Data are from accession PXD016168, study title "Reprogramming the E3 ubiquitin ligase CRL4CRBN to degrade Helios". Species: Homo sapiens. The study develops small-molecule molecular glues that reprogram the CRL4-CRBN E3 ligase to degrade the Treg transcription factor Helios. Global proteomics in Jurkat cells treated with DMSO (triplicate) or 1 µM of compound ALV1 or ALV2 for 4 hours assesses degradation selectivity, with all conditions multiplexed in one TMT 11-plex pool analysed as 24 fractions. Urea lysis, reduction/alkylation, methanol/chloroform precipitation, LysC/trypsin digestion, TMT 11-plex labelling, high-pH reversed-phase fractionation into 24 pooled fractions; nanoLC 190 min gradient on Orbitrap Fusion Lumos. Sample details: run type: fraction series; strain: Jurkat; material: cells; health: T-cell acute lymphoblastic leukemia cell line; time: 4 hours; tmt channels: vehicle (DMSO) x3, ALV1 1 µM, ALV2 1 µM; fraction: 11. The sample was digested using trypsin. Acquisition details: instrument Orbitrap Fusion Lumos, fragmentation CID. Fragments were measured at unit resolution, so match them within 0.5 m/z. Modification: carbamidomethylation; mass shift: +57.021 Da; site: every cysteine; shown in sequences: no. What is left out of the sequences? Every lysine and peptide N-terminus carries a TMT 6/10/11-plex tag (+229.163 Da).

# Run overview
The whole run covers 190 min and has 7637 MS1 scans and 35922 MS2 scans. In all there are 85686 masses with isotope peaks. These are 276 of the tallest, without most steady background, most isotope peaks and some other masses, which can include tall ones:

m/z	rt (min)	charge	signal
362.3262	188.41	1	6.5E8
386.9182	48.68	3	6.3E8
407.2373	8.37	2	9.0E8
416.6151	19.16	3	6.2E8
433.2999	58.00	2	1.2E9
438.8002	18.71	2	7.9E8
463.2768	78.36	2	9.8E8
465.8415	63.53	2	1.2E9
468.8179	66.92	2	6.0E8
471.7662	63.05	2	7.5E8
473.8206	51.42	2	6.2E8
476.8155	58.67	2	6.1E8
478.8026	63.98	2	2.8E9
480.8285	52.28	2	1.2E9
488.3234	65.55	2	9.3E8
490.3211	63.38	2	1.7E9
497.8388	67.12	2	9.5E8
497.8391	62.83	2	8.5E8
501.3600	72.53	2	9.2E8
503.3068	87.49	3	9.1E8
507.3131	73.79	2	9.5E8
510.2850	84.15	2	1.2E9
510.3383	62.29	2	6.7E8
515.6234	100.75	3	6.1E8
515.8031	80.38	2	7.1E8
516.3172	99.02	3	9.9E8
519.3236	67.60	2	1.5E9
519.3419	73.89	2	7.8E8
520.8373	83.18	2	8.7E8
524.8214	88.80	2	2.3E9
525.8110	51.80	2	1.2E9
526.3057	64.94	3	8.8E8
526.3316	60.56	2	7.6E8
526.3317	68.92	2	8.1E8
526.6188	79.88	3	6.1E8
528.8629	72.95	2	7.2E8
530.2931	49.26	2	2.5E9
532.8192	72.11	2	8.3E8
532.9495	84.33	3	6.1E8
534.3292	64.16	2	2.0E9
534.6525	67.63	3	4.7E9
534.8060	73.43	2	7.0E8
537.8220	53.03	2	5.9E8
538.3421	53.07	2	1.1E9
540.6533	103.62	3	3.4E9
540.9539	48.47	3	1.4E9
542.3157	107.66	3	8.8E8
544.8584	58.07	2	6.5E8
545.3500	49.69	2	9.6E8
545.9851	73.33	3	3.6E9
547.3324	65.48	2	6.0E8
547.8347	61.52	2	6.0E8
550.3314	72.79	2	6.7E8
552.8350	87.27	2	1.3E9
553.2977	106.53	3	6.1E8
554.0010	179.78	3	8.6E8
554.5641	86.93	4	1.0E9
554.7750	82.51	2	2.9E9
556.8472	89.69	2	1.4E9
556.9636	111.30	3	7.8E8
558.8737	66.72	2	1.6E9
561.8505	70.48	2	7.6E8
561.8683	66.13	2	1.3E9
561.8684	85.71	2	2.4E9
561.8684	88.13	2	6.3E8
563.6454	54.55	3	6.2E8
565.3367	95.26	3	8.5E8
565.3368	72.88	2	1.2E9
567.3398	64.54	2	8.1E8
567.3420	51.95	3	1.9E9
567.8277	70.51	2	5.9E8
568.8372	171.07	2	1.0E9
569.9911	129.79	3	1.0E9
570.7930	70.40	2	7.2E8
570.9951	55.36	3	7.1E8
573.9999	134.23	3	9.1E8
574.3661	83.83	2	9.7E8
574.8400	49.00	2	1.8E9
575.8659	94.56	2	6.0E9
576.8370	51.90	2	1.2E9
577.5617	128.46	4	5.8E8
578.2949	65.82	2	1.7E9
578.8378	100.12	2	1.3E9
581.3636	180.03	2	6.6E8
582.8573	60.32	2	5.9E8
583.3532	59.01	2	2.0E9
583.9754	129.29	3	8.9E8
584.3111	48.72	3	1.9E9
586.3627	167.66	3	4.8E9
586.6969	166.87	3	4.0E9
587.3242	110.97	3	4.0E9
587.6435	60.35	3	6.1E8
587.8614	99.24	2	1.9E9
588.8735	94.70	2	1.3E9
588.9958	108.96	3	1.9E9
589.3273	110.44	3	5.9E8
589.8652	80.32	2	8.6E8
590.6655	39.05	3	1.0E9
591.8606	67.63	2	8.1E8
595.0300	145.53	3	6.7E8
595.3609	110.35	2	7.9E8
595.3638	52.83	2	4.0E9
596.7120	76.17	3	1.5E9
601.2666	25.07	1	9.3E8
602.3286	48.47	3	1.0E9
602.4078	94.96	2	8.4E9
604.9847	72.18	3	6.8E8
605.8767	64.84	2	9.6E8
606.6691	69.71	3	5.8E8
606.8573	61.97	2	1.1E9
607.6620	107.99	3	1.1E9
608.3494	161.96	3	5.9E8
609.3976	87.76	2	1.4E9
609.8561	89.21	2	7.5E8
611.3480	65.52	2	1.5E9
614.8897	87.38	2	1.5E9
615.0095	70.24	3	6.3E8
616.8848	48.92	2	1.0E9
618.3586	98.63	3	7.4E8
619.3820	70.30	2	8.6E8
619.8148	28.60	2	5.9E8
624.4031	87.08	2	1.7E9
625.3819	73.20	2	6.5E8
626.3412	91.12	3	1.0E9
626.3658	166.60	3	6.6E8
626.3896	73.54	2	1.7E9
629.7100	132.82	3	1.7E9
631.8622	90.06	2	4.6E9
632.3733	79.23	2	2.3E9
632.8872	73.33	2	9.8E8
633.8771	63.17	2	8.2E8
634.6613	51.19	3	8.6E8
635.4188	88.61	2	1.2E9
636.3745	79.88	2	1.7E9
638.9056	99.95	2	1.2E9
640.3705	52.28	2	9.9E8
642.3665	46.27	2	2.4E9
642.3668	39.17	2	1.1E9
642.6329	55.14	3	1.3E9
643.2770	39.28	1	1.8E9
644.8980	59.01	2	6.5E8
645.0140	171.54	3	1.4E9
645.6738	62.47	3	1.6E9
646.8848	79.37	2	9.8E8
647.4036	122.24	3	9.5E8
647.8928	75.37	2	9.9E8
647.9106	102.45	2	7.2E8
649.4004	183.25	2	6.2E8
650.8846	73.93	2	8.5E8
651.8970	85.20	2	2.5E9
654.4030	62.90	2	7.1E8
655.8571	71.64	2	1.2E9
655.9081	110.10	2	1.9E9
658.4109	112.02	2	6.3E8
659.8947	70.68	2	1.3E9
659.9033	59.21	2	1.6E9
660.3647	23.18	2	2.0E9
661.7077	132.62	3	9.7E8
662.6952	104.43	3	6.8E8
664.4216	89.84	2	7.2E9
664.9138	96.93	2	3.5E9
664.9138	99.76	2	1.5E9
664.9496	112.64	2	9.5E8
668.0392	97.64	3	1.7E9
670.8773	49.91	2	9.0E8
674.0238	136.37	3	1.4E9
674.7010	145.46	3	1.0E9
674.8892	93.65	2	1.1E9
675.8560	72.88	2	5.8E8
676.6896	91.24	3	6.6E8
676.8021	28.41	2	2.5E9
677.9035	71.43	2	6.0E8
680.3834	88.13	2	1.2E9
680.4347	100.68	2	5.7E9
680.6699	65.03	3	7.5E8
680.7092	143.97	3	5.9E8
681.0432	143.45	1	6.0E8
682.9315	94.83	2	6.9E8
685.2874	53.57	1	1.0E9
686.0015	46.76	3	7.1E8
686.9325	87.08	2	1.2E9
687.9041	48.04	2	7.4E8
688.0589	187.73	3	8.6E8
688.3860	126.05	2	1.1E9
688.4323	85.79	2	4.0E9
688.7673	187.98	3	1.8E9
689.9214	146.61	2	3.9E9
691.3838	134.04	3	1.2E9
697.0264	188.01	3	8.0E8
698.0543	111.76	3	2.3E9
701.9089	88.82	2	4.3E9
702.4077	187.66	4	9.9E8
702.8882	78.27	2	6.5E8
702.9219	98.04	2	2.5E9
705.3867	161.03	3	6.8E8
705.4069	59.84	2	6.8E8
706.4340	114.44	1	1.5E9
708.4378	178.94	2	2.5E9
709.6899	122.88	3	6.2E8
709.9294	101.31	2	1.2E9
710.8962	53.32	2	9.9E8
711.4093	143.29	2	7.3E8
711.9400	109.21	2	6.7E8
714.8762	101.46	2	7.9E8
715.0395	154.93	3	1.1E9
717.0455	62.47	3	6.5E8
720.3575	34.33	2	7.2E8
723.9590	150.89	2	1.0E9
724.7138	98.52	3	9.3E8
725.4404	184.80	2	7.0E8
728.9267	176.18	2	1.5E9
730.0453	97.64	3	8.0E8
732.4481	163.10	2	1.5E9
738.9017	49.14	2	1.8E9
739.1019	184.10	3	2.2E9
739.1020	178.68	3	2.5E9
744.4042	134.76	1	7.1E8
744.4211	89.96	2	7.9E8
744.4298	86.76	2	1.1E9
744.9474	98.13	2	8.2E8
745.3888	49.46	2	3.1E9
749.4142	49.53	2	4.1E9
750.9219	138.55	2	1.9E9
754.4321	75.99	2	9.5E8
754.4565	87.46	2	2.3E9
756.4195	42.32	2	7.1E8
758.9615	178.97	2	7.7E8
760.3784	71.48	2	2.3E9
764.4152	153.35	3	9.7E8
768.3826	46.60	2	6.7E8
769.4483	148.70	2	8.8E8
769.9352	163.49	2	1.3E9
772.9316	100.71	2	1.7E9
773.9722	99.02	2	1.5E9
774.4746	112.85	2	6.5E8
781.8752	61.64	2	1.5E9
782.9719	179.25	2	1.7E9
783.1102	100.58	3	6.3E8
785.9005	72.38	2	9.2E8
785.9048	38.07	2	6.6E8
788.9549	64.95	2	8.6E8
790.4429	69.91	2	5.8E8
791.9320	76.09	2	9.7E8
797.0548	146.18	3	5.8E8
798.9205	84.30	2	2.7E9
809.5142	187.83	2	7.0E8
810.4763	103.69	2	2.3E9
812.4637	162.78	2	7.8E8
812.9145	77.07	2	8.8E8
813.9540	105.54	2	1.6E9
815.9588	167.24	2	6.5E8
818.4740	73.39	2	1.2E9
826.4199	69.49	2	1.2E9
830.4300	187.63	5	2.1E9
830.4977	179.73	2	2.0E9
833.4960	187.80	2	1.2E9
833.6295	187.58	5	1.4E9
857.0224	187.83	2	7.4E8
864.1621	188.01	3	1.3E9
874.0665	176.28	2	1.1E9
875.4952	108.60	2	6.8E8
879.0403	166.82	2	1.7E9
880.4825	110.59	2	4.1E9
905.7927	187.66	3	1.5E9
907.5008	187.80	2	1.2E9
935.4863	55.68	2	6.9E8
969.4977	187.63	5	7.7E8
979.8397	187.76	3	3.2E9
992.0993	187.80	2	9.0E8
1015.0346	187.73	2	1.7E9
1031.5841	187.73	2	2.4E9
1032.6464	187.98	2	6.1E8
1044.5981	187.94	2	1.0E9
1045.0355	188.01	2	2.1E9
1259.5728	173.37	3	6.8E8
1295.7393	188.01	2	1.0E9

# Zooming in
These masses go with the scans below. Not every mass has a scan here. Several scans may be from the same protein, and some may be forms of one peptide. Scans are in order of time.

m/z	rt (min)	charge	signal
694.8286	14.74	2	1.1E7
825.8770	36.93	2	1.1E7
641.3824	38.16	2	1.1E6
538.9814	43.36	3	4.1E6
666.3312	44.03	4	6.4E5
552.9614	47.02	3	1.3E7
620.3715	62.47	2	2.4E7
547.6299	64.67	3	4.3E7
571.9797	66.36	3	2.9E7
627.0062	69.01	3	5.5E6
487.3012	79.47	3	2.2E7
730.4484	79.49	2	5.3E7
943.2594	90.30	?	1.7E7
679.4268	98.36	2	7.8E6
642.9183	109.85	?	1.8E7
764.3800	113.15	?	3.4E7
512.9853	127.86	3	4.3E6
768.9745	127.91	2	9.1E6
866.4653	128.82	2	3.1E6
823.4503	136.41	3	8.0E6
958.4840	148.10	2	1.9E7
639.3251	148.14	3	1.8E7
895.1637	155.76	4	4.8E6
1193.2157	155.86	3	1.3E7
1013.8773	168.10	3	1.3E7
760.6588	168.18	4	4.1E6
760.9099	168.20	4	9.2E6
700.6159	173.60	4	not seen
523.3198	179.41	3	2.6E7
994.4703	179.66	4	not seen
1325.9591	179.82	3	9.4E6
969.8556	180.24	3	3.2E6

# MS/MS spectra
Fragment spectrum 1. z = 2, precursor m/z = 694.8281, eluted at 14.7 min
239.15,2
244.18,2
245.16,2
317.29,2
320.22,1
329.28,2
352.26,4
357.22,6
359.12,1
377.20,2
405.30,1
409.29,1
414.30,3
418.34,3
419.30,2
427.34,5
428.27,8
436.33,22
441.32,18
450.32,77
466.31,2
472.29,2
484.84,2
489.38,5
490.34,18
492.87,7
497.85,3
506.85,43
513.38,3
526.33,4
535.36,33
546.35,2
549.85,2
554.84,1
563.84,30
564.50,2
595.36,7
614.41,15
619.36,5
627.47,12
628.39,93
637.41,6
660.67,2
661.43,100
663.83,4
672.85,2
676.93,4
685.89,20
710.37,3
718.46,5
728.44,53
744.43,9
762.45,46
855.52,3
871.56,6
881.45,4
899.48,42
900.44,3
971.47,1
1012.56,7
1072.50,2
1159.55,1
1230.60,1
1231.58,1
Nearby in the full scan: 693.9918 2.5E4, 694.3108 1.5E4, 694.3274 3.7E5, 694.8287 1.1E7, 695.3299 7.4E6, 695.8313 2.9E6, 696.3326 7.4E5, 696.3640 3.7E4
Assignments:
- b5, 661.43
- b11^2, 628.39
- b7^2, 450.32
- y7, 728.44
- b6, 762.45
- b8^2, 506.85
- b7, 899.48
- b9^2, 535.36
- b10^2, 563.84
- parent-H2O^2, 685.89
- b7-H2O^2, 441.32
- y5, 490.34
- y6, 627.47
- b6-H2O, 744.43
- b8, 1012.56
- a7, 871.56
- b3, 489.38
- b7-H2O, 881.45
- b2, 418.34
- y7-H2O, 710.37
- b4, 546.35
- y4, 377.20
- b1, 317.29
- y3, 320.22
Peptide matches:
- STAGDTHLGGED - 0.99
From: Heat shock cognate 71 kDa protein (HSPA8, P11142) (or a close relative)

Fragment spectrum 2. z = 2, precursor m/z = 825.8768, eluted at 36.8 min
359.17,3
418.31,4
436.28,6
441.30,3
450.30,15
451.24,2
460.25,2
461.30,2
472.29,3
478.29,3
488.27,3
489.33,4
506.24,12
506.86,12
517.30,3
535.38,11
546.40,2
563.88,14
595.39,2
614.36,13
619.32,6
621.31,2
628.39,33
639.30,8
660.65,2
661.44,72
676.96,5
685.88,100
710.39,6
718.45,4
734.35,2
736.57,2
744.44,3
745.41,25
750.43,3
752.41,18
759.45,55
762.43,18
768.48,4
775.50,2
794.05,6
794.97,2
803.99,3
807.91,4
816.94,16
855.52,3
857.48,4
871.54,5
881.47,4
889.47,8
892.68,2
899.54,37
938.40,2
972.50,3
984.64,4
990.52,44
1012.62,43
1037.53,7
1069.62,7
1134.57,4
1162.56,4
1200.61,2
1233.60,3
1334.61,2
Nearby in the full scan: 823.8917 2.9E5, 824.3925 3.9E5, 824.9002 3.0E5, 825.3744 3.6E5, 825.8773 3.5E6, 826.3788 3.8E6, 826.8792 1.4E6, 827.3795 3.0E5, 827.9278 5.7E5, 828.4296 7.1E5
Relative to scan 1, this peptide measures about 262.10 Da heavier. Shared peaks include that scan's b6, b7, b7^2, b8, b8^2, b9^2, b10^2 and b11^2. Shifted by that mass: scan 1's y4 to 639.30 (y6 here), y5 to 752.41 (y7 here), y6 to 889.47 (y8 here), y7 to 990.52 (y9 here).
Assignments:
- b12^2, 685.88
- b5, 661.44
- b13^2, 759.45
- y9, 990.52
- b8, 1012.62
- b7, 899.54
- b11^2, 628.39
- b6-NH3, 745.41
- b6, 762.43
- y7, 752.41
- parent-H2O^2, 816.94
- b7^2, 450.30
- b10^2, 563.88
- b8^2, 506.86
- b9^2, 535.38
- y8, 889.47
- y6, 639.30
- b9, 1069.62
- b3, 489.33
- b7-H2O, 881.47
- a8, 984.64
- b2, 418.31
- y11, 1162.56
- b6-H2O, 744.44
- y12, 1233.60
- y9-H2O, 972.50
- y13, 1334.61
- y6-H2O, 621.31
- y7-H2O, 734.35
- b4, 546.40
Peptide matches:
- STAGDTHLGGEDFD - 0.99
From: Heat shock cognate 71 kDa protein (HSPA8, P11142) (or a close relative)

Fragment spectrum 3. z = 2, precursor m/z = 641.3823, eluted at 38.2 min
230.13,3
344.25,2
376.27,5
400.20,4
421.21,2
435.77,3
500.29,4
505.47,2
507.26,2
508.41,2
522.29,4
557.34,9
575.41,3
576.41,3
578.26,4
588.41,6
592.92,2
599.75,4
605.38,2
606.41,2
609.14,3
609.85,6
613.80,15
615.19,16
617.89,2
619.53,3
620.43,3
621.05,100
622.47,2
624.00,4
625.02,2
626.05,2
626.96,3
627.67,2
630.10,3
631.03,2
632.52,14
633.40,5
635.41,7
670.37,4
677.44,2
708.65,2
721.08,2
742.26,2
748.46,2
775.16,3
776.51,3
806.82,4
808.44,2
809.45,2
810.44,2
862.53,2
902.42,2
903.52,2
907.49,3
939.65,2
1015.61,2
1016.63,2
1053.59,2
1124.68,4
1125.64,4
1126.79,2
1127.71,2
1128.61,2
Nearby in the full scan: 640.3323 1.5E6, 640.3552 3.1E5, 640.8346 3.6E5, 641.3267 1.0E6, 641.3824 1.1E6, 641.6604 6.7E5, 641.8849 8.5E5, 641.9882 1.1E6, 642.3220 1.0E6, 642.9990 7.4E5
Assignments: nothing assigned
Peptide matches: no peptide assigned

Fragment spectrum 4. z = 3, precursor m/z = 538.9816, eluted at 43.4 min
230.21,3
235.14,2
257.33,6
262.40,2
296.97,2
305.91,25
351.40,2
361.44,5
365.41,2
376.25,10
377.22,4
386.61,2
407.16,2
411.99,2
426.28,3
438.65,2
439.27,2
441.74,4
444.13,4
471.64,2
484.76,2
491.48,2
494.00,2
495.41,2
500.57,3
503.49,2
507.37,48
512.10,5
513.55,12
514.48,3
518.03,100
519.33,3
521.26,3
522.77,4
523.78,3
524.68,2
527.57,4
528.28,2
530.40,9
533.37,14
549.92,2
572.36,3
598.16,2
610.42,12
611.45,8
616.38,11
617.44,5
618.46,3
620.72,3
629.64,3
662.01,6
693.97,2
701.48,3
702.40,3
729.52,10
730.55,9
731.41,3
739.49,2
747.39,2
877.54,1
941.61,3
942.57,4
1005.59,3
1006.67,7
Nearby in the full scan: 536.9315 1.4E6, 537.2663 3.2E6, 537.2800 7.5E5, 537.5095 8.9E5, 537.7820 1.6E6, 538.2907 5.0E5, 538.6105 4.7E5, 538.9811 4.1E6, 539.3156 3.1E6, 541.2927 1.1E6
Assignments:
- y3^2, 305.91
- parent-H2O^3, 533.37
- y2, 513.55
- y3, 610.42
- b4, 616.38
- y1, 376.25
- b5, 729.52
- y2^2, 257.33
- b4 M+1, 617.44
- y2 M+1, 514.48
- b7, 1005.59
- y7^2, 549.92
- b5^2, 365.41
- b7^2, 503.49
Peptide matches:
- SVTVIM[Oxidation]EPHK - 0.99
From: Transformation/transcription domain-associated protein (TRRAP, Q9Y4A5)

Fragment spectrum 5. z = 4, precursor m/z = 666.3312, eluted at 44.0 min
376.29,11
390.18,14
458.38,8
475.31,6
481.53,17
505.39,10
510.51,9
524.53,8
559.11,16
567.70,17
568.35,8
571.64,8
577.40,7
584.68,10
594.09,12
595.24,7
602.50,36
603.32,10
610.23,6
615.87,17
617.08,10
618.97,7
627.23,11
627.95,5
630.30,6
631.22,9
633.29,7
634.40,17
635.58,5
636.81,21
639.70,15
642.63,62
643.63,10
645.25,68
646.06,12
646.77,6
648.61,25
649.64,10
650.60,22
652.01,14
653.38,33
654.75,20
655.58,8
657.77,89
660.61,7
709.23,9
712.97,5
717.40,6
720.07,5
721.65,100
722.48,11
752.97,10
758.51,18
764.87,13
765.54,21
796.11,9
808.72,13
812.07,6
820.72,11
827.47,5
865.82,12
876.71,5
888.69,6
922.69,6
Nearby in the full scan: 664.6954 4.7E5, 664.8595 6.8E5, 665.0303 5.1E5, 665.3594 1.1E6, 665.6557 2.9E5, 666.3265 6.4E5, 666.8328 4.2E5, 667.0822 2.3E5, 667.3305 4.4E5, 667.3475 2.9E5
Assignments:
- y11^2, 721.65
- y12^2, 764.87
- y13^2, 808.72
- y14^2, 865.82
- y1, 376.29
- y2, 505.39
- b4, 717.40
Peptide matches:
- MLENTDNSSPSTEHSQGLEK - 0.90
From: Zinc finger CCCH-type antiviral protein 1-like (ZC3HAV1L, Q96H79)

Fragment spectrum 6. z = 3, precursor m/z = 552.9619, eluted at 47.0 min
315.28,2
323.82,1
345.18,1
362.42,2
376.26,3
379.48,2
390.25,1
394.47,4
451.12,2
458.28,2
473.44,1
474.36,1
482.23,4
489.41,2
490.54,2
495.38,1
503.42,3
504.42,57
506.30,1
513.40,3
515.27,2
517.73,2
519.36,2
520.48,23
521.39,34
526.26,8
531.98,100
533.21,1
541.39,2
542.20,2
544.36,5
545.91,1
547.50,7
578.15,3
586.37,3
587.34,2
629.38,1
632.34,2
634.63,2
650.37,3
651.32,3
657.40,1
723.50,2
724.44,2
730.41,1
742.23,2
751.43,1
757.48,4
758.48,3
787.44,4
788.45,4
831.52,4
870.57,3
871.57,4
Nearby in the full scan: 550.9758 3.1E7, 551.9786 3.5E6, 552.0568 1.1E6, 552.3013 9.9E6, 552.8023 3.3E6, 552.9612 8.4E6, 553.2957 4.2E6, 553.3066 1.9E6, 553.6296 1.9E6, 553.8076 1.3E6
Assignments:
- b7^2, 504.42
- y6, 787.44
- b5, 757.48
- y6^2, 394.47
- b6, 870.57
- y4, 503.42
- y5, 650.37
- b3, 515.27
Peptide matches:
- DIGNQLHM[Oxidation]LTNR - 0.99
From: Transformation/transcription domain-associated protein (TRRAP, Q9Y4A5)

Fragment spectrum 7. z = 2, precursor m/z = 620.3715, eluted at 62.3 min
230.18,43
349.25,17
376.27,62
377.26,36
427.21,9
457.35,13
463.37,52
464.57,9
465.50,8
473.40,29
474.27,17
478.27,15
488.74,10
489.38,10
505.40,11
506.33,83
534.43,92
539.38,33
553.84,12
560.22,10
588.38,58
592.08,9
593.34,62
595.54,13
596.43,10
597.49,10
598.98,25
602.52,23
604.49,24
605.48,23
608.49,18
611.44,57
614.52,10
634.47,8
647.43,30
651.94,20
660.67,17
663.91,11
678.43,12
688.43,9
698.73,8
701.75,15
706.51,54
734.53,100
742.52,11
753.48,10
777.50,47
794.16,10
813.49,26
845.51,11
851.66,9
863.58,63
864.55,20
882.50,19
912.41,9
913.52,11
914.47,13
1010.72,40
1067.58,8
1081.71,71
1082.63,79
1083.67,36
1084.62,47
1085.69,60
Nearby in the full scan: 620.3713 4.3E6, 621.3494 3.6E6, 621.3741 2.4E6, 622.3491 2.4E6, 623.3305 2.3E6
Assignments:
- y5, 734.53
- y3, 534.43
- b2, 506.33
- y6, 863.58
- y1, 376.27
- b3, 593.34
- parent-H2O^2, 611.44
- b4, 706.51
- y2, 463.37
- b5, 777.50
- y4, 647.43
- a1, 349.25
- a2, 478.27
- a4, 678.43
- y6-H2O, 845.51
- b4-H2O, 688.43
Peptide matches:
- FESIASK - 0.99
From: Histone-lysine N-methyltransferase SETD2 (SETD2, Q9BYW2)

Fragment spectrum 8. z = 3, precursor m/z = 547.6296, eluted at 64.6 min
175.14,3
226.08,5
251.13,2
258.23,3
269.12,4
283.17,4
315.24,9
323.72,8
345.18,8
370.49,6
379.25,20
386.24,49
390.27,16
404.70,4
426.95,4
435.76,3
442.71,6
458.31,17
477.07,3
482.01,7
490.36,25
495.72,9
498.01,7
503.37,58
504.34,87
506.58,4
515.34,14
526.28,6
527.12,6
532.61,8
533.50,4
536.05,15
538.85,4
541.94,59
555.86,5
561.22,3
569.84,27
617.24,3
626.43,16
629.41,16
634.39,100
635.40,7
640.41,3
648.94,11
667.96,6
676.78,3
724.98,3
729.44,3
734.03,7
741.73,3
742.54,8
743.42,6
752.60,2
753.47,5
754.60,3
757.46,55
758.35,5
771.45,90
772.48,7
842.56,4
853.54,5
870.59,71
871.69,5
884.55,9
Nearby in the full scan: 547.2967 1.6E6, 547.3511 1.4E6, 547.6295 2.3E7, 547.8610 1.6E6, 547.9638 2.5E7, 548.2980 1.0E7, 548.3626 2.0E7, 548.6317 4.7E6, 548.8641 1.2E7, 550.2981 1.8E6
Relative to scan 6, this peptide measures about 16.00 Da lighter. Recurring here: scan 6's b3, b5, b6, b7^2 and y4. Moved by the same mass, divided by the ion's charge: scan 6's y5 to 634.39, y6 to 771.45, y6^2 to 386.24.
Assignments:
- y5, 634.39
- y6, 771.45
- b7^2, 504.34
- b6, 870.59
- parent-H2O^3, 541.94
- y4, 503.37
- b5, 757.46
- y6^2, 386.24
- b8^2, 569.84
- b5^2, 379.25
- b2, 458.31
- b9^2, 626.43
- y3, 390.27
- b4, 629.41
- b3, 515.34
- y11^2, 648.94
- y7, 884.55
- b7-H2O^2 or b7-NH3^2, 495.72
- b4^2, 315.24
- b1, 345.18
- b11^2, 734.03
- y6 M+1, 772.48
- y5 M+1, 635.40
- b6 M+1, 871.69
- b5 M+1, 758.35
- y6-H2O, 753.47
- b6-NH3, 853.54
- b6^2, 435.76
- y1, 175.14
- y6-H2O M+1, 754.60
Peptide matches:
- DIGNQLHMLTNR - 0.99
From: Transformation/transcription domain-associated protein (TRRAP, Q9Y4A5)

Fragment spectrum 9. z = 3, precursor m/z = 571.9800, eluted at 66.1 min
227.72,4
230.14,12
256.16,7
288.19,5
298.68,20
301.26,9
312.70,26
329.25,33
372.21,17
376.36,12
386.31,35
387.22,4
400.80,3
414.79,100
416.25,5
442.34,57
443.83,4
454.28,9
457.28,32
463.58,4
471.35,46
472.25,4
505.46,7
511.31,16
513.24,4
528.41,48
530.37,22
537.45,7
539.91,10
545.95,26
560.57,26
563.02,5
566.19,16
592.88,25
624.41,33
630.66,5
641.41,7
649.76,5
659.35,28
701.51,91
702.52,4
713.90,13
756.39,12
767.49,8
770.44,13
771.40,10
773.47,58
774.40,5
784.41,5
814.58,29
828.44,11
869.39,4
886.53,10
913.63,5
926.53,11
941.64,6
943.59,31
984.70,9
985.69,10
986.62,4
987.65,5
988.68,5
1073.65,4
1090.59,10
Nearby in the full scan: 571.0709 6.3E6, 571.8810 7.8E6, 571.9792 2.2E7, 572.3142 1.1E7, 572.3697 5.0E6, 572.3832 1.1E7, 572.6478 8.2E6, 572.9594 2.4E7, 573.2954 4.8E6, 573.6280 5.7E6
Assignments:
- b6^2, 414.79
- y6, 773.47
- b8^2, 528.41
- b7^2, 471.35
- b5^2, 386.31
- b4, 624.41
- y8, 943.59
- y5, 659.35
- b4^2, 312.70
- y9^2, 545.95
- b9^2, 592.88
- y4, 530.37
- b3, 511.31
- parent-H2O^3, 566.19
- b11^2, 713.90
- b12^2, 770.44
- y6-NH3, 756.39
- y8-NH3, 926.53
- b6, 828.44
- y7, 886.53
- y9, 1090.59
- b2, 454.28
- b3^2, 256.16
- b7, 941.64
- y6 M+1, 774.40
- y2, 288.19
- y3, 416.25
- y4-NH3, 513.24
- y7^2, 443.83
- b2^2, 227.72
Peptide matches:
- SHGLFGLNENQLR - 0.99
From: Zinc finger CCCH-type antiviral protein 1-like (ZC3HAV1L, Q96H79)

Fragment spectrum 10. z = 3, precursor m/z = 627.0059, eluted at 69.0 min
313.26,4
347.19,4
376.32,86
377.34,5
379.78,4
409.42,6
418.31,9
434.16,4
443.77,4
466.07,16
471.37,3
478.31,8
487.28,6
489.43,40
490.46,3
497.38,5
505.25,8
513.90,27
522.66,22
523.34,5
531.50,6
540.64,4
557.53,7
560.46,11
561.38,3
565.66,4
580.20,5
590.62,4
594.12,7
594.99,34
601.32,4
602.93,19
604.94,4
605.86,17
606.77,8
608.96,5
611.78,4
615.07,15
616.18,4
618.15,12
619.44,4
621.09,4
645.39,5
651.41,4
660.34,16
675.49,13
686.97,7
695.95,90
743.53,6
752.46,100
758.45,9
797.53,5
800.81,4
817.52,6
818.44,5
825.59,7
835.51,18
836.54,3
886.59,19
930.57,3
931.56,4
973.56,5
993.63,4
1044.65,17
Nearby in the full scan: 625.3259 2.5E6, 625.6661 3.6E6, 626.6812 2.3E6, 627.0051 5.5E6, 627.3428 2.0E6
Assignments:
- b12^2, 752.46
- b11^2, 695.95
- y1, 376.32
- y2, 489.43
- b8-H2O^2, 513.90
- b8^2, 522.66
- b6, 886.59
- b9^2, 602.93
- y5, 835.51
- b8, 1044.65
- b10^2, 660.34
- y4, 675.49
- y9^2, 618.15
- y3, 560.46
- y5^2, 418.31
- b5, 758.45
- b7-H2O^2, 478.31
- y5-H2O, 817.52
- b7^2, 487.28
- b4, 645.39
- y1 M+1, 377.34
- b7, 973.56
- y7^2, 497.38
- b6^2, 443.77
- y7, 993.63
- y2-H2O, 471.37
- y2 M+1, 490.46
- y5 M+1, 836.54
Peptide matches:
- TGQELQSACDALK - 0.99
From: Golgin subfamily B member 1 (GOLGB1, Q14789)

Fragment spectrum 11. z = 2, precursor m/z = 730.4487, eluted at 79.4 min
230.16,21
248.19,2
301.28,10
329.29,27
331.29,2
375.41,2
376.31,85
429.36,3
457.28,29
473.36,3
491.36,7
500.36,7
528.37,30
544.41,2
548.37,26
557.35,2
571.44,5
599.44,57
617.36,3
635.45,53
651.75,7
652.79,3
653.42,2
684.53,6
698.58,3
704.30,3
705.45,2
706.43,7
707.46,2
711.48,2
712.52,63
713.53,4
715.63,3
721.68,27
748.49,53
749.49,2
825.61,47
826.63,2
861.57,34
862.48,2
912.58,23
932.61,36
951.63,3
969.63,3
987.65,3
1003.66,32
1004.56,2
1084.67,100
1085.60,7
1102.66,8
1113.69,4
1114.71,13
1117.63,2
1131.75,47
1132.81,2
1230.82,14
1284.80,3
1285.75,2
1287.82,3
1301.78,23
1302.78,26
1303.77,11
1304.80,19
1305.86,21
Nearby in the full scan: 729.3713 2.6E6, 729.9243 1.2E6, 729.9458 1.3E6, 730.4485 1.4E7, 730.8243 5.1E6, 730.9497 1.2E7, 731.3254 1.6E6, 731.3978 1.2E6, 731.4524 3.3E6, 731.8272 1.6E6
Assignments:
- b9, 1084.67
- y1, 376.31
- b5, 712.52
- b4, 599.44
- y4, 635.45
- y5, 748.49
- b6, 825.61
- y9, 1131.75
- y7, 932.61
- y6, 861.57
- y8, 1003.66
- b3, 528.37
- b2, 457.28
- parent-H2O^2, 721.68
- b1, 329.29
- y3, 548.37
- b7, 912.58
- y9-NH3, 1114.71
- a1, 301.28
- b9 M+1, 1085.60
- a3, 500.36
- y2, 491.36
- a5, 684.53
- a4, 571.44
- y9-H2O, 1113.69
- b5 M+1, 713.53
- b8, 969.63
- y2-H2O, 473.36
- b8-H2O, 951.63
- y4-H2O, 617.36
- a2, 429.36
- y9-H2O^2, 557.35
- y5 M+1, 749.49
- y6 M+1, 862.48
- y9 M+1, 1132.81
- y8 M+1, 1004.56
- b6 M+1, 826.63
Peptide matches:
- VQAAILSGDK - 0.99
From: Heat shock cognate 71 kDa protein (HSPA8, P11142)

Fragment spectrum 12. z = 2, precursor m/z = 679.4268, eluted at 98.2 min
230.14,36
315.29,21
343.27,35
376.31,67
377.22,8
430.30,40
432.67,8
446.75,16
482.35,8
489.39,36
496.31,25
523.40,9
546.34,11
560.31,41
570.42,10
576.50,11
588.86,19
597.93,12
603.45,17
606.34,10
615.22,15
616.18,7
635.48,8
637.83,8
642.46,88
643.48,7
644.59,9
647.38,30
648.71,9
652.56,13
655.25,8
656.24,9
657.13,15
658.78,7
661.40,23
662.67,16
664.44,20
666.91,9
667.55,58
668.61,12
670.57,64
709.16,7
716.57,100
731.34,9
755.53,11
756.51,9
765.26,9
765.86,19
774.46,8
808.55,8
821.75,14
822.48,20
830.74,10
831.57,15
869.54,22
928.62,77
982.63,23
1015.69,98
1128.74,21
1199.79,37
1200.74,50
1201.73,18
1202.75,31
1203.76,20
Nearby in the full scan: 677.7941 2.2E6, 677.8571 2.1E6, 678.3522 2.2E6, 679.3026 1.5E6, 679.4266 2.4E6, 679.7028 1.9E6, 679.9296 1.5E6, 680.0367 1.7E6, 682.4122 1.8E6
Assignments:
- y4, 716.57
- y7, 1015.69
- b4, 642.46
- y6, 928.62
- y1, 376.31
- parent-H2O^2, 670.57
- b2, 430.30
- y2, 489.39
- b1, 343.27
- b7, 982.63
- b6, 869.54
- a1, 315.29
- y3, 603.45
- y5, 831.57
- b5, 755.53
- y1 M+1, 377.22
- b4 M+1, 643.48
Peptide matches:
- ISPDLNIK - 0.99
From: Cell division cycle-associated protein 2 (CDCA2, Q69YH5)

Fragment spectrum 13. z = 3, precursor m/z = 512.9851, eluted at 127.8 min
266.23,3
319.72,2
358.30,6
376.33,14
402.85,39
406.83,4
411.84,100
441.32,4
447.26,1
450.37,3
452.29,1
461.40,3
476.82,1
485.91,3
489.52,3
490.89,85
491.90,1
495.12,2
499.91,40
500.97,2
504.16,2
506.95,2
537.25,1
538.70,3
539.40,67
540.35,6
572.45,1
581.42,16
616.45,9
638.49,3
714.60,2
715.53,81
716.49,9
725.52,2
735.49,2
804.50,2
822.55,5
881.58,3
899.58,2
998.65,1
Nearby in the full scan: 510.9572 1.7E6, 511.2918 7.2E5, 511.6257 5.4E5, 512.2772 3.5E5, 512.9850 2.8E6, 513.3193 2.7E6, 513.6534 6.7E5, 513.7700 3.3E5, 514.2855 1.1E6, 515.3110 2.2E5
Assignments:
- y5^2, 411.84
- b8-H2O^2, 490.89
- b5, 715.53
- y2, 539.40
- b8^2, 499.91
- y5-H2O^2, 402.85
- b9^2, 581.42
- y1, 376.33
- b4, 616.45
- b5 M+1, 716.49
- y2 M+1, 540.35
- y5, 822.55
- b6^2, 406.83
- b7-H2O^2, 441.32
- y6^2, 461.40
- b7^2, 450.37
- b7-H2O, 881.58
- a3, 489.52
- y3, 638.49
- y4, 725.52
- b7, 899.58
- b8, 998.65
Peptide matches:
- LSSVVPSVYK - 0.99
From: Vasculin-like protein 1 (GPBP1L1, Q9HC44)

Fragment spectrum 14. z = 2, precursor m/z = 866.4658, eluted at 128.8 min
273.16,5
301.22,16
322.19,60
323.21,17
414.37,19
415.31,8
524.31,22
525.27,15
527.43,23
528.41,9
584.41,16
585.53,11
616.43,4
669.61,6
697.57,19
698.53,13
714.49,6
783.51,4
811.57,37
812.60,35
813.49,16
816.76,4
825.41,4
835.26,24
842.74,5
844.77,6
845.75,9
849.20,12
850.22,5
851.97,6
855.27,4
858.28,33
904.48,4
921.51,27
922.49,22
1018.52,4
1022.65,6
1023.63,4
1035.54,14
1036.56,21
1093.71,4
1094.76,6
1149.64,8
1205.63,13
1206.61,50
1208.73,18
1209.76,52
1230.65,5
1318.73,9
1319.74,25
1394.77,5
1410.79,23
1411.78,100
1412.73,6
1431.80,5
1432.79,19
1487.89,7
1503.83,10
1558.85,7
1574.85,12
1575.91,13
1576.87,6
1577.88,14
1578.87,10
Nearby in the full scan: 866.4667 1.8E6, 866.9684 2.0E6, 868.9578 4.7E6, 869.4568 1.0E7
Assignments:
- y2, 322.19
- b6, 811.57
- y8, 921.51
- b3, 527.43
- b12, 1410.79
- y4, 524.31
- b5, 697.57
- b2, 414.37
- b10, 1208.73
- b1, 301.22
- b4, 584.41
- y9, 1035.54
- y11, 1205.63
- b3 M+1, 528.41
- y12, 1318.73
- a5, 669.61
- b8, 1022.65
- y13, 1431.80
- a1, 273.16
- b9, 1093.71
- a6, 783.51
- y8-NH3, 904.48
- y9-NH3, 1018.52
- b8 M+1, 1023.63
Peptide matches:
- ALLGLNPNADSDFR - 0.99
From: Exportin-T (XPOT, O43592)

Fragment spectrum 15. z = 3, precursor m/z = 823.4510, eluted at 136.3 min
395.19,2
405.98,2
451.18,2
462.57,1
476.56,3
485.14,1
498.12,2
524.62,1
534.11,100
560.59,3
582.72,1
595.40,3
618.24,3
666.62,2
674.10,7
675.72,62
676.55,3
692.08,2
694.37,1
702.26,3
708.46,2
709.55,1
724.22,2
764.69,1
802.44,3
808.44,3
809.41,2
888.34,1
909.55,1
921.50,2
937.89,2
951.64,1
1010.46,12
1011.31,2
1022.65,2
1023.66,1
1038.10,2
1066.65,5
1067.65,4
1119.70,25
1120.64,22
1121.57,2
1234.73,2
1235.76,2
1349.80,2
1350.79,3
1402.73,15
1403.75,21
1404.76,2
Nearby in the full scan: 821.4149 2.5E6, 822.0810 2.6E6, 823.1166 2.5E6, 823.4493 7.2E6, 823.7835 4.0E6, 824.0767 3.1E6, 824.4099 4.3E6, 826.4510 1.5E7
Assignments:
- b7^2, 534.11
- b10^2, 675.72
- y10, 1119.70
- y10 M+1, 1120.64
- y13, 1402.73
- b7, 1066.65
- b7 M+1, 1067.65
- y10^2, 560.59
- b6^2, 476.56
- y7, 808.44
- b10, 1349.80
- y7 M+1, 809.41
Peptide matches:
- ERPIILDPADPTLNVAEGYR - 0.99
From: 2'-5'-oligoadenylate synthase-like protein (OASL, Q15646)

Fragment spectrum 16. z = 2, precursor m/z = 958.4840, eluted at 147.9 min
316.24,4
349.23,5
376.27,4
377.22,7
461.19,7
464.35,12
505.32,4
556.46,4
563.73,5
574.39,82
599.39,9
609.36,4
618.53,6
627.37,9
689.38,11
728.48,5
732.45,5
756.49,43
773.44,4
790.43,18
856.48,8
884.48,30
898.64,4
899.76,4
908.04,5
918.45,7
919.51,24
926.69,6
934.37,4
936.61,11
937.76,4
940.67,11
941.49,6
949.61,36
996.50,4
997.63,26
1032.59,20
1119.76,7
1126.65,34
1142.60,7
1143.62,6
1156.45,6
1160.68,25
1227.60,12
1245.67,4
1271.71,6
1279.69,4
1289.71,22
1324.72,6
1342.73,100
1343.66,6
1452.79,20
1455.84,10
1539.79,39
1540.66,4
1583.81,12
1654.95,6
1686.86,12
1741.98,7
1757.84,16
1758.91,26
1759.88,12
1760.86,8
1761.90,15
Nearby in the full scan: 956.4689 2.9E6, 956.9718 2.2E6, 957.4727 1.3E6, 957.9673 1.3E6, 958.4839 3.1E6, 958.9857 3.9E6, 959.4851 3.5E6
Assignments:
- b9, 1342.73
- y5, 574.39
- b4, 756.49
- y13, 1539.79
- parent-H2O^2, 949.61
- b7, 1126.65
- b5, 884.48
- b6, 997.63
- y10, 1160.68
- y8, 919.51
- y11, 1289.71
- y12, 1452.79
- y9, 1032.59
- y7, 790.43
- b8, 1227.60
- b2, 464.35
- b11, 1583.81
- y6, 689.38
- b10, 1455.84
- b3, 627.37
- a3, 599.39
- a5, 856.48
- y10-H2O, 1142.60
- b1, 377.22
- b13, 1741.98
- y4, 461.19
- y11-H2O, 1271.71
- b12, 1654.95
- b9 M+1, 1343.66
- b9-H2O, 1324.72
- a4, 728.48
- a1, 349.23
- y7-NH3, 773.44
- b3-H2O, 609.36
- y5-H2O, 556.46
- y3-NH3, 316.24
- y13 M+1, 1540.66
Peptide matches:
- FSYEQLETDLQASR - 0.99
From: Golgin subfamily B member 1 (GOLGB1, Q14789)

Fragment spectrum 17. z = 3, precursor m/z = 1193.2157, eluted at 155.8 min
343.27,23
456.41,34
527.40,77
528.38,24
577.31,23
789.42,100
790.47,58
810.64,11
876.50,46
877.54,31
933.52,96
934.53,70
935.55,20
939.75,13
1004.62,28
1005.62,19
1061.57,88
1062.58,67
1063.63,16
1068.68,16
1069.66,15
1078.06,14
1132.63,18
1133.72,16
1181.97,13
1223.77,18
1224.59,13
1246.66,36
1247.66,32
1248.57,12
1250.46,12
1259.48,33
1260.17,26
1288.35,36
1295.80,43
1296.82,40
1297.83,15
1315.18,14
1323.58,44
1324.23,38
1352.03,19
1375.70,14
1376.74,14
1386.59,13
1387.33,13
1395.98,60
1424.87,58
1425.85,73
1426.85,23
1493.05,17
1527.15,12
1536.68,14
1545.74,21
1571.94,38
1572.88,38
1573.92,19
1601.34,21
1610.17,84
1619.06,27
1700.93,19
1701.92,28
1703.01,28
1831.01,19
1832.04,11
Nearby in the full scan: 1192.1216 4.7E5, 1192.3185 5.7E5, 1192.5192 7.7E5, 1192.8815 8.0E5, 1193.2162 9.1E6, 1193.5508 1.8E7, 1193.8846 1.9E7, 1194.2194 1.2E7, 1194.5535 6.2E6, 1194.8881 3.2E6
Assignments:
- y7, 789.42
- y9, 933.52
- y11, 1061.57
- b3, 527.40
- y9 M+1, 934.53
- y11 M+1, 1062.58
- y7 M+1, 790.47
- b11, 1424.87
- y8, 876.50
- b23^2, 1323.58
- b10, 1295.80
- b10 M+1, 1296.82
- b12, 1571.94
- b12 M+1, 1572.88
- y14, 1246.66
- b2, 456.41
- b21^2, 1259.48
- y14 M+1, 1247.66
- y8 M+1, 877.54
- y10, 1004.62
- b3 M+1, 528.38
- y5, 577.31
- y3, 343.27
- b24^2, 1352.03
- y10 M+1, 1005.62
- b13, 1700.93
- b20^2, 1223.77
- y12, 1132.63
- y12 M+1, 1133.72
- b8, 1068.68
- y15, 1375.70
- y15 M+1, 1376.74
- y19^2 or b7, 939.75
- b6, 810.64
Peptide matches:
- ILAPGEEENLEFEEDEEEGGAGAGSPDSFPAR - 0.99
From: Axin interactor, dorsalization-associated protein (AIDA, Q96BJ3)

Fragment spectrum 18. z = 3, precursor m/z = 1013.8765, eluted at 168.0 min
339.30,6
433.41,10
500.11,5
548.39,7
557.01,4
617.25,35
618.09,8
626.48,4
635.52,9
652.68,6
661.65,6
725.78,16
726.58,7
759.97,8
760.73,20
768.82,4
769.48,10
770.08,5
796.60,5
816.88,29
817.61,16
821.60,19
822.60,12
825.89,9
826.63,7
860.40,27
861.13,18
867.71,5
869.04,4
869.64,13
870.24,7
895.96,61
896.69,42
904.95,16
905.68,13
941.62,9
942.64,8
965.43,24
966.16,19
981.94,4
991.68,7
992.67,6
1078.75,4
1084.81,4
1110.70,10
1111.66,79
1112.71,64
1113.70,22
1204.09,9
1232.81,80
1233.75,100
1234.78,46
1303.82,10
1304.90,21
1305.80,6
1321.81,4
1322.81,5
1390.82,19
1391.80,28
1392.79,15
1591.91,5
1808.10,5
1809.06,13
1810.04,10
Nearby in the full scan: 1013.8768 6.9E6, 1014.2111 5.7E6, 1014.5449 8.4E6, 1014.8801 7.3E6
Assignments:
- y10, 1232.81
- b9, 1111.66
- b9 M+1, 1112.71
- b16-H2O^2 or b16-NH3^2, 895.96
- y10^2, 617.25
- y15^2 or b15-H2O^2, 860.40
- y17^2, 965.43
- y12, 1390.82
- y5, 821.60
- b12^2, 725.78
- b16^2, 904.95
- y5 M+1, 822.60
- y11, 1303.82
- y2, 433.41
- b7, 941.62
- y4, 635.52
- b14^2, 825.89
- b13-H2O^2, 759.97
- y7, 991.68
- b6, 826.63
- y3, 548.39
- b11^2, 661.65
- b8^2, 500.11
- b16, 1808.10
- b18^2, 981.94
- b15^2, 869.04
- y8, 1078.75
- b11, 1321.81
Peptide matches:
- THSGLTDGIPLQSISAPGSGIWSDGK - 0.99
From: CCR4-NOT transcription complex subunit 1 (CNOT1, A5YKK6)

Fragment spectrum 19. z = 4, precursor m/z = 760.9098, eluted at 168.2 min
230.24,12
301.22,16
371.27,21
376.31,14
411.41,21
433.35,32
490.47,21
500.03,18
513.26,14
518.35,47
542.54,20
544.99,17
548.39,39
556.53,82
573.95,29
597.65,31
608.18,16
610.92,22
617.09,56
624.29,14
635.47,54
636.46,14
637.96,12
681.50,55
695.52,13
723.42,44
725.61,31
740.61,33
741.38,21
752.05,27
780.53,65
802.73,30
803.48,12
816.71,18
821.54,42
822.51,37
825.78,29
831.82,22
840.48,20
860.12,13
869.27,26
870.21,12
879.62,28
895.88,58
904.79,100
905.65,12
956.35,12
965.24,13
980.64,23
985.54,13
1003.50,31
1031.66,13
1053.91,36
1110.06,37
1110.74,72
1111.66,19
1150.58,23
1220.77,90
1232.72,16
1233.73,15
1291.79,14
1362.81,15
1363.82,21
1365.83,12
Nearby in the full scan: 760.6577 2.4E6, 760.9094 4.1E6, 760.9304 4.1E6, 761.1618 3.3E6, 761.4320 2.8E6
Assignments:
- b16^2, 904.79
- b9^2, 556.53
- y10^2, 617.09
- y4, 635.47
- y5, 821.54
- y3, 548.39
- b21^2, 1110.06
- b20^2, 1053.91
- y2, 433.35
- b12^2 or b5, 725.61
- b14^2, 825.78
- b15^2, 869.27
- b8-H2O, 980.64
- y5^2, 411.41
- b14-H2O^2, 816.71
- b8^2, 500.03
- y10, 1232.72
- y10 M+1, 1233.73
- y1, 376.31
- y4 M+1, 636.46
- y15^2 or b15-H2O^2, 860.12
- y17^2, 965.24
Peptide matches:
- THSGLTDGIPLQSISAPGSGIWSDGK isolated at M+1 - 0.98
From: CCR4-NOT transcription complex subunit 1 (CNOT1, A5YKK6)

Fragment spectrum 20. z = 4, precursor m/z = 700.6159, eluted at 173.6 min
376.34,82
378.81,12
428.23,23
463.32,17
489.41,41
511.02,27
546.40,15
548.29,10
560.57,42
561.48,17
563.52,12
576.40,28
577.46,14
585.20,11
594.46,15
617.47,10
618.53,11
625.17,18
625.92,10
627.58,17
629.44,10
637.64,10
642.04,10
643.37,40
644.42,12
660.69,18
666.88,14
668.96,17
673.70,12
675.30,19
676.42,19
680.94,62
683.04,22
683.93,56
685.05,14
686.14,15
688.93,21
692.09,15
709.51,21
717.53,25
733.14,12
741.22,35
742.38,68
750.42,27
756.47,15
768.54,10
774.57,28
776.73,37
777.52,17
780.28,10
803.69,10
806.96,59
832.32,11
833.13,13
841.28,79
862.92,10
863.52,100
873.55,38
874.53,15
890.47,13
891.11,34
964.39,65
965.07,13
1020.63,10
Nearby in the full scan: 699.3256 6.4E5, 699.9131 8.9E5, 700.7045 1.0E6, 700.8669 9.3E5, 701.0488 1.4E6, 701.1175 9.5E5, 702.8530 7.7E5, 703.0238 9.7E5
Assignments:
- y14^2, 841.28
- y16^2, 964.39
- y11^2, 683.93
- b3 or b8^2, 560.57
- y16^3, 643.37
- b6, 873.55
- y13^2, 776.73
- y12^2, 741.22
- y4, 576.40
- b5, 774.57
- b11^2, 717.53
- y10^2, 627.58
- y3, 463.32
- b5-H2O, 756.47
- b6 M+1, 874.53
- y4 M+1, 577.46
- y15^2, 890.47
- b7, 1020.63
- y6, 803.69
Peptide matches:
- NTDLTVFVEANIQHGQQVLCQR - 0.99
From: Phosphatidylinositol 4,5-bisphosphate 3-kinase catalytic subunit gamma isoform (PIK3CG, P48736)

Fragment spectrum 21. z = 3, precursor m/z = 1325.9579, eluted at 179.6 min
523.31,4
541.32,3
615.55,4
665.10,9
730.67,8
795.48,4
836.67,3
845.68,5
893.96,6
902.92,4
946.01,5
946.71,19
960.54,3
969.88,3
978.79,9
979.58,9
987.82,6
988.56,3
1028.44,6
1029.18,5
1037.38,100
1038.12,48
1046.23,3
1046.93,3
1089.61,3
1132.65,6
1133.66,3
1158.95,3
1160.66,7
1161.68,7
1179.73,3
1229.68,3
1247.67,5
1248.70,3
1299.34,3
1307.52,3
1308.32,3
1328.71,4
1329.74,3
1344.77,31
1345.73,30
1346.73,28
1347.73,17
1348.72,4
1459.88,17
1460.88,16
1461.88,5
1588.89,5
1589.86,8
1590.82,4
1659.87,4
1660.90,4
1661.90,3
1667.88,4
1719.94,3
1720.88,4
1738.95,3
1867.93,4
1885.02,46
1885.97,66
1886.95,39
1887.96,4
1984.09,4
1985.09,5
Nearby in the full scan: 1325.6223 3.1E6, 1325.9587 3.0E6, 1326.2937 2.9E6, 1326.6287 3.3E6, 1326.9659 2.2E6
Assignments:
- y19 M+1, 1885.97
- y19, 1885.02
- y13, 1344.77
- y13 M+1, 1345.73
- b11, 1459.88
- b11 M+1, 1460.88
- b8, 1160.66
- y11, 1132.65
- b12, 1588.89
- y20 M+1, 1985.09
- y16 M+1, 1660.90
- y16, 1659.87
- y20, 1984.09
- b10-H2O, 1328.71
- b6, 960.54
- b7, 1089.61
- y11 M+1, 1133.66
Peptide matches:
- QETENEEASVIETNSTVPGADSIPDPELSGESLTAE isolated at M+1 - 0.80
- QETENEEASVIETN[Deamidated]STVPGADSIPDPELSGESLTAE - 0.05
The 1 Da shift has two readings: isotope or deamidation.
From: Endoplasmic reticulum junction formation protein lunapark (LNPK, Q9C0E8)

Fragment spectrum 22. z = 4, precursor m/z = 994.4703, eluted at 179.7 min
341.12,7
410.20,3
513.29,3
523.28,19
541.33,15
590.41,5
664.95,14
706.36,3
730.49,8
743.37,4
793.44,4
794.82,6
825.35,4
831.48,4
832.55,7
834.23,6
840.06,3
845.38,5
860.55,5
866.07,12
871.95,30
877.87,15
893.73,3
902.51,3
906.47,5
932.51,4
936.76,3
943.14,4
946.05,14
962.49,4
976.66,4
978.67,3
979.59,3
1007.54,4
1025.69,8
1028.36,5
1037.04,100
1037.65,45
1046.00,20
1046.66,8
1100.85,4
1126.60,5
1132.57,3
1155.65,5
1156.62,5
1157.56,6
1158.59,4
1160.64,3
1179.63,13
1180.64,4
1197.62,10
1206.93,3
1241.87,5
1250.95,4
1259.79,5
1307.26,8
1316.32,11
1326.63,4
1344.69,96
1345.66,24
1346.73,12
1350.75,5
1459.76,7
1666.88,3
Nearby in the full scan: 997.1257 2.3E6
Assignments:
- y13, 1344.69
- y13 M+1, 1345.66
- b17^2, 1046.00
- b15^2, 946.05
- b23^2, 1316.32
- b23-H2O^2, 1307.26
- b11, 1459.76
- b22^2, 1259.79
- y9, 906.47
- b5, 831.48
- a6, 932.51
- y13-H2O, 1326.63
- y8, 793.44
- y11, 1132.57
- y7, 706.36
- b8, 1160.64
Peptide matches:
- QETENEEASVIETNSTVPGADSIPDPELSGESLTAE - 0.90
From: Endoplasmic reticulum junction formation protein lunapark (LNPK, Q9C0E8)

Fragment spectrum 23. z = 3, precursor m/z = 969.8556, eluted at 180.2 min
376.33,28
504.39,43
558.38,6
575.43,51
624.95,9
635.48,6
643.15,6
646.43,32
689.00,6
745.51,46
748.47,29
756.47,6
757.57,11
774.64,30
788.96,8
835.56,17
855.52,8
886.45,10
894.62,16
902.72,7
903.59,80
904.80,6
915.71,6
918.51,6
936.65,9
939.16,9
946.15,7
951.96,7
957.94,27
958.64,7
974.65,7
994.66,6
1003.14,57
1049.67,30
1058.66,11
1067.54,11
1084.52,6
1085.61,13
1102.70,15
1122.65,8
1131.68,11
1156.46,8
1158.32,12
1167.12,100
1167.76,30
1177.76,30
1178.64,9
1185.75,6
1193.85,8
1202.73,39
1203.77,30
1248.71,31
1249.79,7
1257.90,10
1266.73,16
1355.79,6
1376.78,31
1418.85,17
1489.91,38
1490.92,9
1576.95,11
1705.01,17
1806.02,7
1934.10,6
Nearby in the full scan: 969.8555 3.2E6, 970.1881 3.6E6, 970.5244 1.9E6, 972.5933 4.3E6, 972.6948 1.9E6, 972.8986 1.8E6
Assignments:
- b19^2, 1167.12
- y6, 903.59
- b16^2, 1003.14
- y3, 575.43
- b11^2, 745.51
- y2, 504.39
- b20^2, 1202.73
- b11, 1489.91
- y4, 646.43
- b10, 1376.78
- b9, 1248.71
- y5, 774.64
- b7, 1049.67
- y9, 1203.77
- b8, 1177.76
- b4, 748.47
- y1, 376.33
- b13, 1705.01
- b5, 835.56
- y11, 1418.85
- b14-H2O^2, 894.62
- y8, 1102.70
- y8-NH3, 1085.61
- b19-H2O^2, 1158.32
- y5-NH3 or y12-H2O^2, 757.57
- b12, 1576.95
- b17^2, 1067.54
- b18^2, 1131.68
- b17-H2O^2, 1058.66
- b21-H2O^2, 1257.90
- b9^2, 624.95
- b6, 936.65
- b11 M+1, 1490.92
- b8 M+1, 1178.64
- b20-H2O^2, 1193.85
- b12^2, 788.96
- b18-H2O^2, 1122.65
- y7, 974.65
- b15-H2O^2, 958.64
- b9 M+1, 1249.79
- b14, 1806.02
- b3, 635.48
- b10^2, 689.00
- b6-H2O, 918.51
- y5-H2O, 756.47
- y9-H2O, 1185.75
- y3-NH3, 558.38
- b15, 1934.10
Peptide matches:
- EEFISTLQAQLSQTQAEQAAQK - 0.99
From: a variant or close relative of Golgin subfamily B member 1 (GOLGB1, Q14789)

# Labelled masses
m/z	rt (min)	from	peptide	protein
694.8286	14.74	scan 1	STAGDTHLGGED	HSPA8 (or a close relative)
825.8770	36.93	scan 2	STAGDTHLGGEDFD	HSPA8 (or a close relative)
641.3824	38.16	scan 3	unlabelled	-
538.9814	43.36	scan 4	SVTVIM[Oxidation]EPHK	TRRAP
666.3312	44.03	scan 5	MLENTDNSSPSTEHSQGLEK	ZC3HAV1L
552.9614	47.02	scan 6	DIGNQLHM[Oxidation]LTNR	TRRAP
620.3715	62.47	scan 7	FESIASK	SETD2
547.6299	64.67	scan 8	DIGNQLHMLTNR	TRRAP
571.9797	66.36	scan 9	SHGLFGLNENQLR	ZC3HAV1L
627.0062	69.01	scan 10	TGQELQSACDALK	GOLGB1
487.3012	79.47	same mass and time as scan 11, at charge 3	VQAAILSGDK	HSPA8
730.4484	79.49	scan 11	VQAAILSGDK	HSPA8
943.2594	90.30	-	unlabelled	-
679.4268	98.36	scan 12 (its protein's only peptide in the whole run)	ISPDLNIK	CDCA2 (rests on one peptide)
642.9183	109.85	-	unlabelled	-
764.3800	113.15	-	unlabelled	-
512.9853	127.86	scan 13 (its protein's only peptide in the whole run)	LSSVVPSVYK	GPBP1L1 (rests on one peptide)
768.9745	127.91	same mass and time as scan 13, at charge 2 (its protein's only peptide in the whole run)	LSSVVPSVYK	GPBP1L1 (rests on one peptide)
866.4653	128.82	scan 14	ALLGLNPNADSDFR	XPOT
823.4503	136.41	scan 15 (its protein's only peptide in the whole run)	ERPIILDPADPTLNVAEGYR	OASL (rests on one peptide)
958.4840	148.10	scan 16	FSYEQLETDLQASR	GOLGB1
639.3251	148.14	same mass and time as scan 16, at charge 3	FSYEQLETDLQASR	GOLGB1
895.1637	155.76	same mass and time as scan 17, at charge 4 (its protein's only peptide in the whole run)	ILAPGEEENLEFEEDEEEGGAGAGSPDSFPAR	AIDA (rests on one peptide)
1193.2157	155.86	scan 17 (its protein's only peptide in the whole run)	ILAPGEEENLEFEEDEEEGGAGAGSPDSFPAR	AIDA (rests on one peptide)
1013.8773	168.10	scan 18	THSGLTDGIPLQSISAPGSGIWSDGK	CNOT1
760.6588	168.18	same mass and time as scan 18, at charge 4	THSGLTDGIPLQSISAPGSGIWSDGK	CNOT1
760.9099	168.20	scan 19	THSGLTDGIPLQSISAPGSGIWSDGK isolated at M+1	CNOT1
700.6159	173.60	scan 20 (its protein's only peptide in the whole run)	NTDLTVFVEANIQHGQQVLCQR	PIK3CG (rests on one peptide)
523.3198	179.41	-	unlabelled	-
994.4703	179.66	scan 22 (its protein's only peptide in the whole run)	QETENEEASVIETNSTVPGADSIPDPELSGESLTAE	LNPK (rests on one peptide)
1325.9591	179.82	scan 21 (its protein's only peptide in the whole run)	QETENEEASVIETNSTVPGADSIPDPELSGESLTAE isolated at M+1 (uncertain)	LNPK (rests on one peptide)
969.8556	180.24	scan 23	EEFISTLQAQLSQTQAEQAAQK	a variant or close relative of GOLGB1

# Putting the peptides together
- Scans 1, 2 and 11: 3 peptides of Heat shock cognate 71 kDa protein (HSPA8, P11142). These scans cover residues 221-234 and 375-384 of its 646 residues. 2 of the peptides could also come from a close relative.
- Scans 4, 6 and 8: 2 peptides of Transformation/transcription domain-associated protein (TRRAP, Q9Y4A5). These scans cover residues 1274-1283 and 2583-2594 of its 3859 residues.
- Scans 5 and 9: 2 peptides of Zinc finger CCCH-type antiviral protein 1-like (ZC3HAV1L, Q96H79). These scans cover residues 142-154 and 249-268 of its 300 residues.
- Scans 10, 16 and 23: 3 peptides of Golgin subfamily B member 1 (GOLGB1, Q14789) or of its close relatives.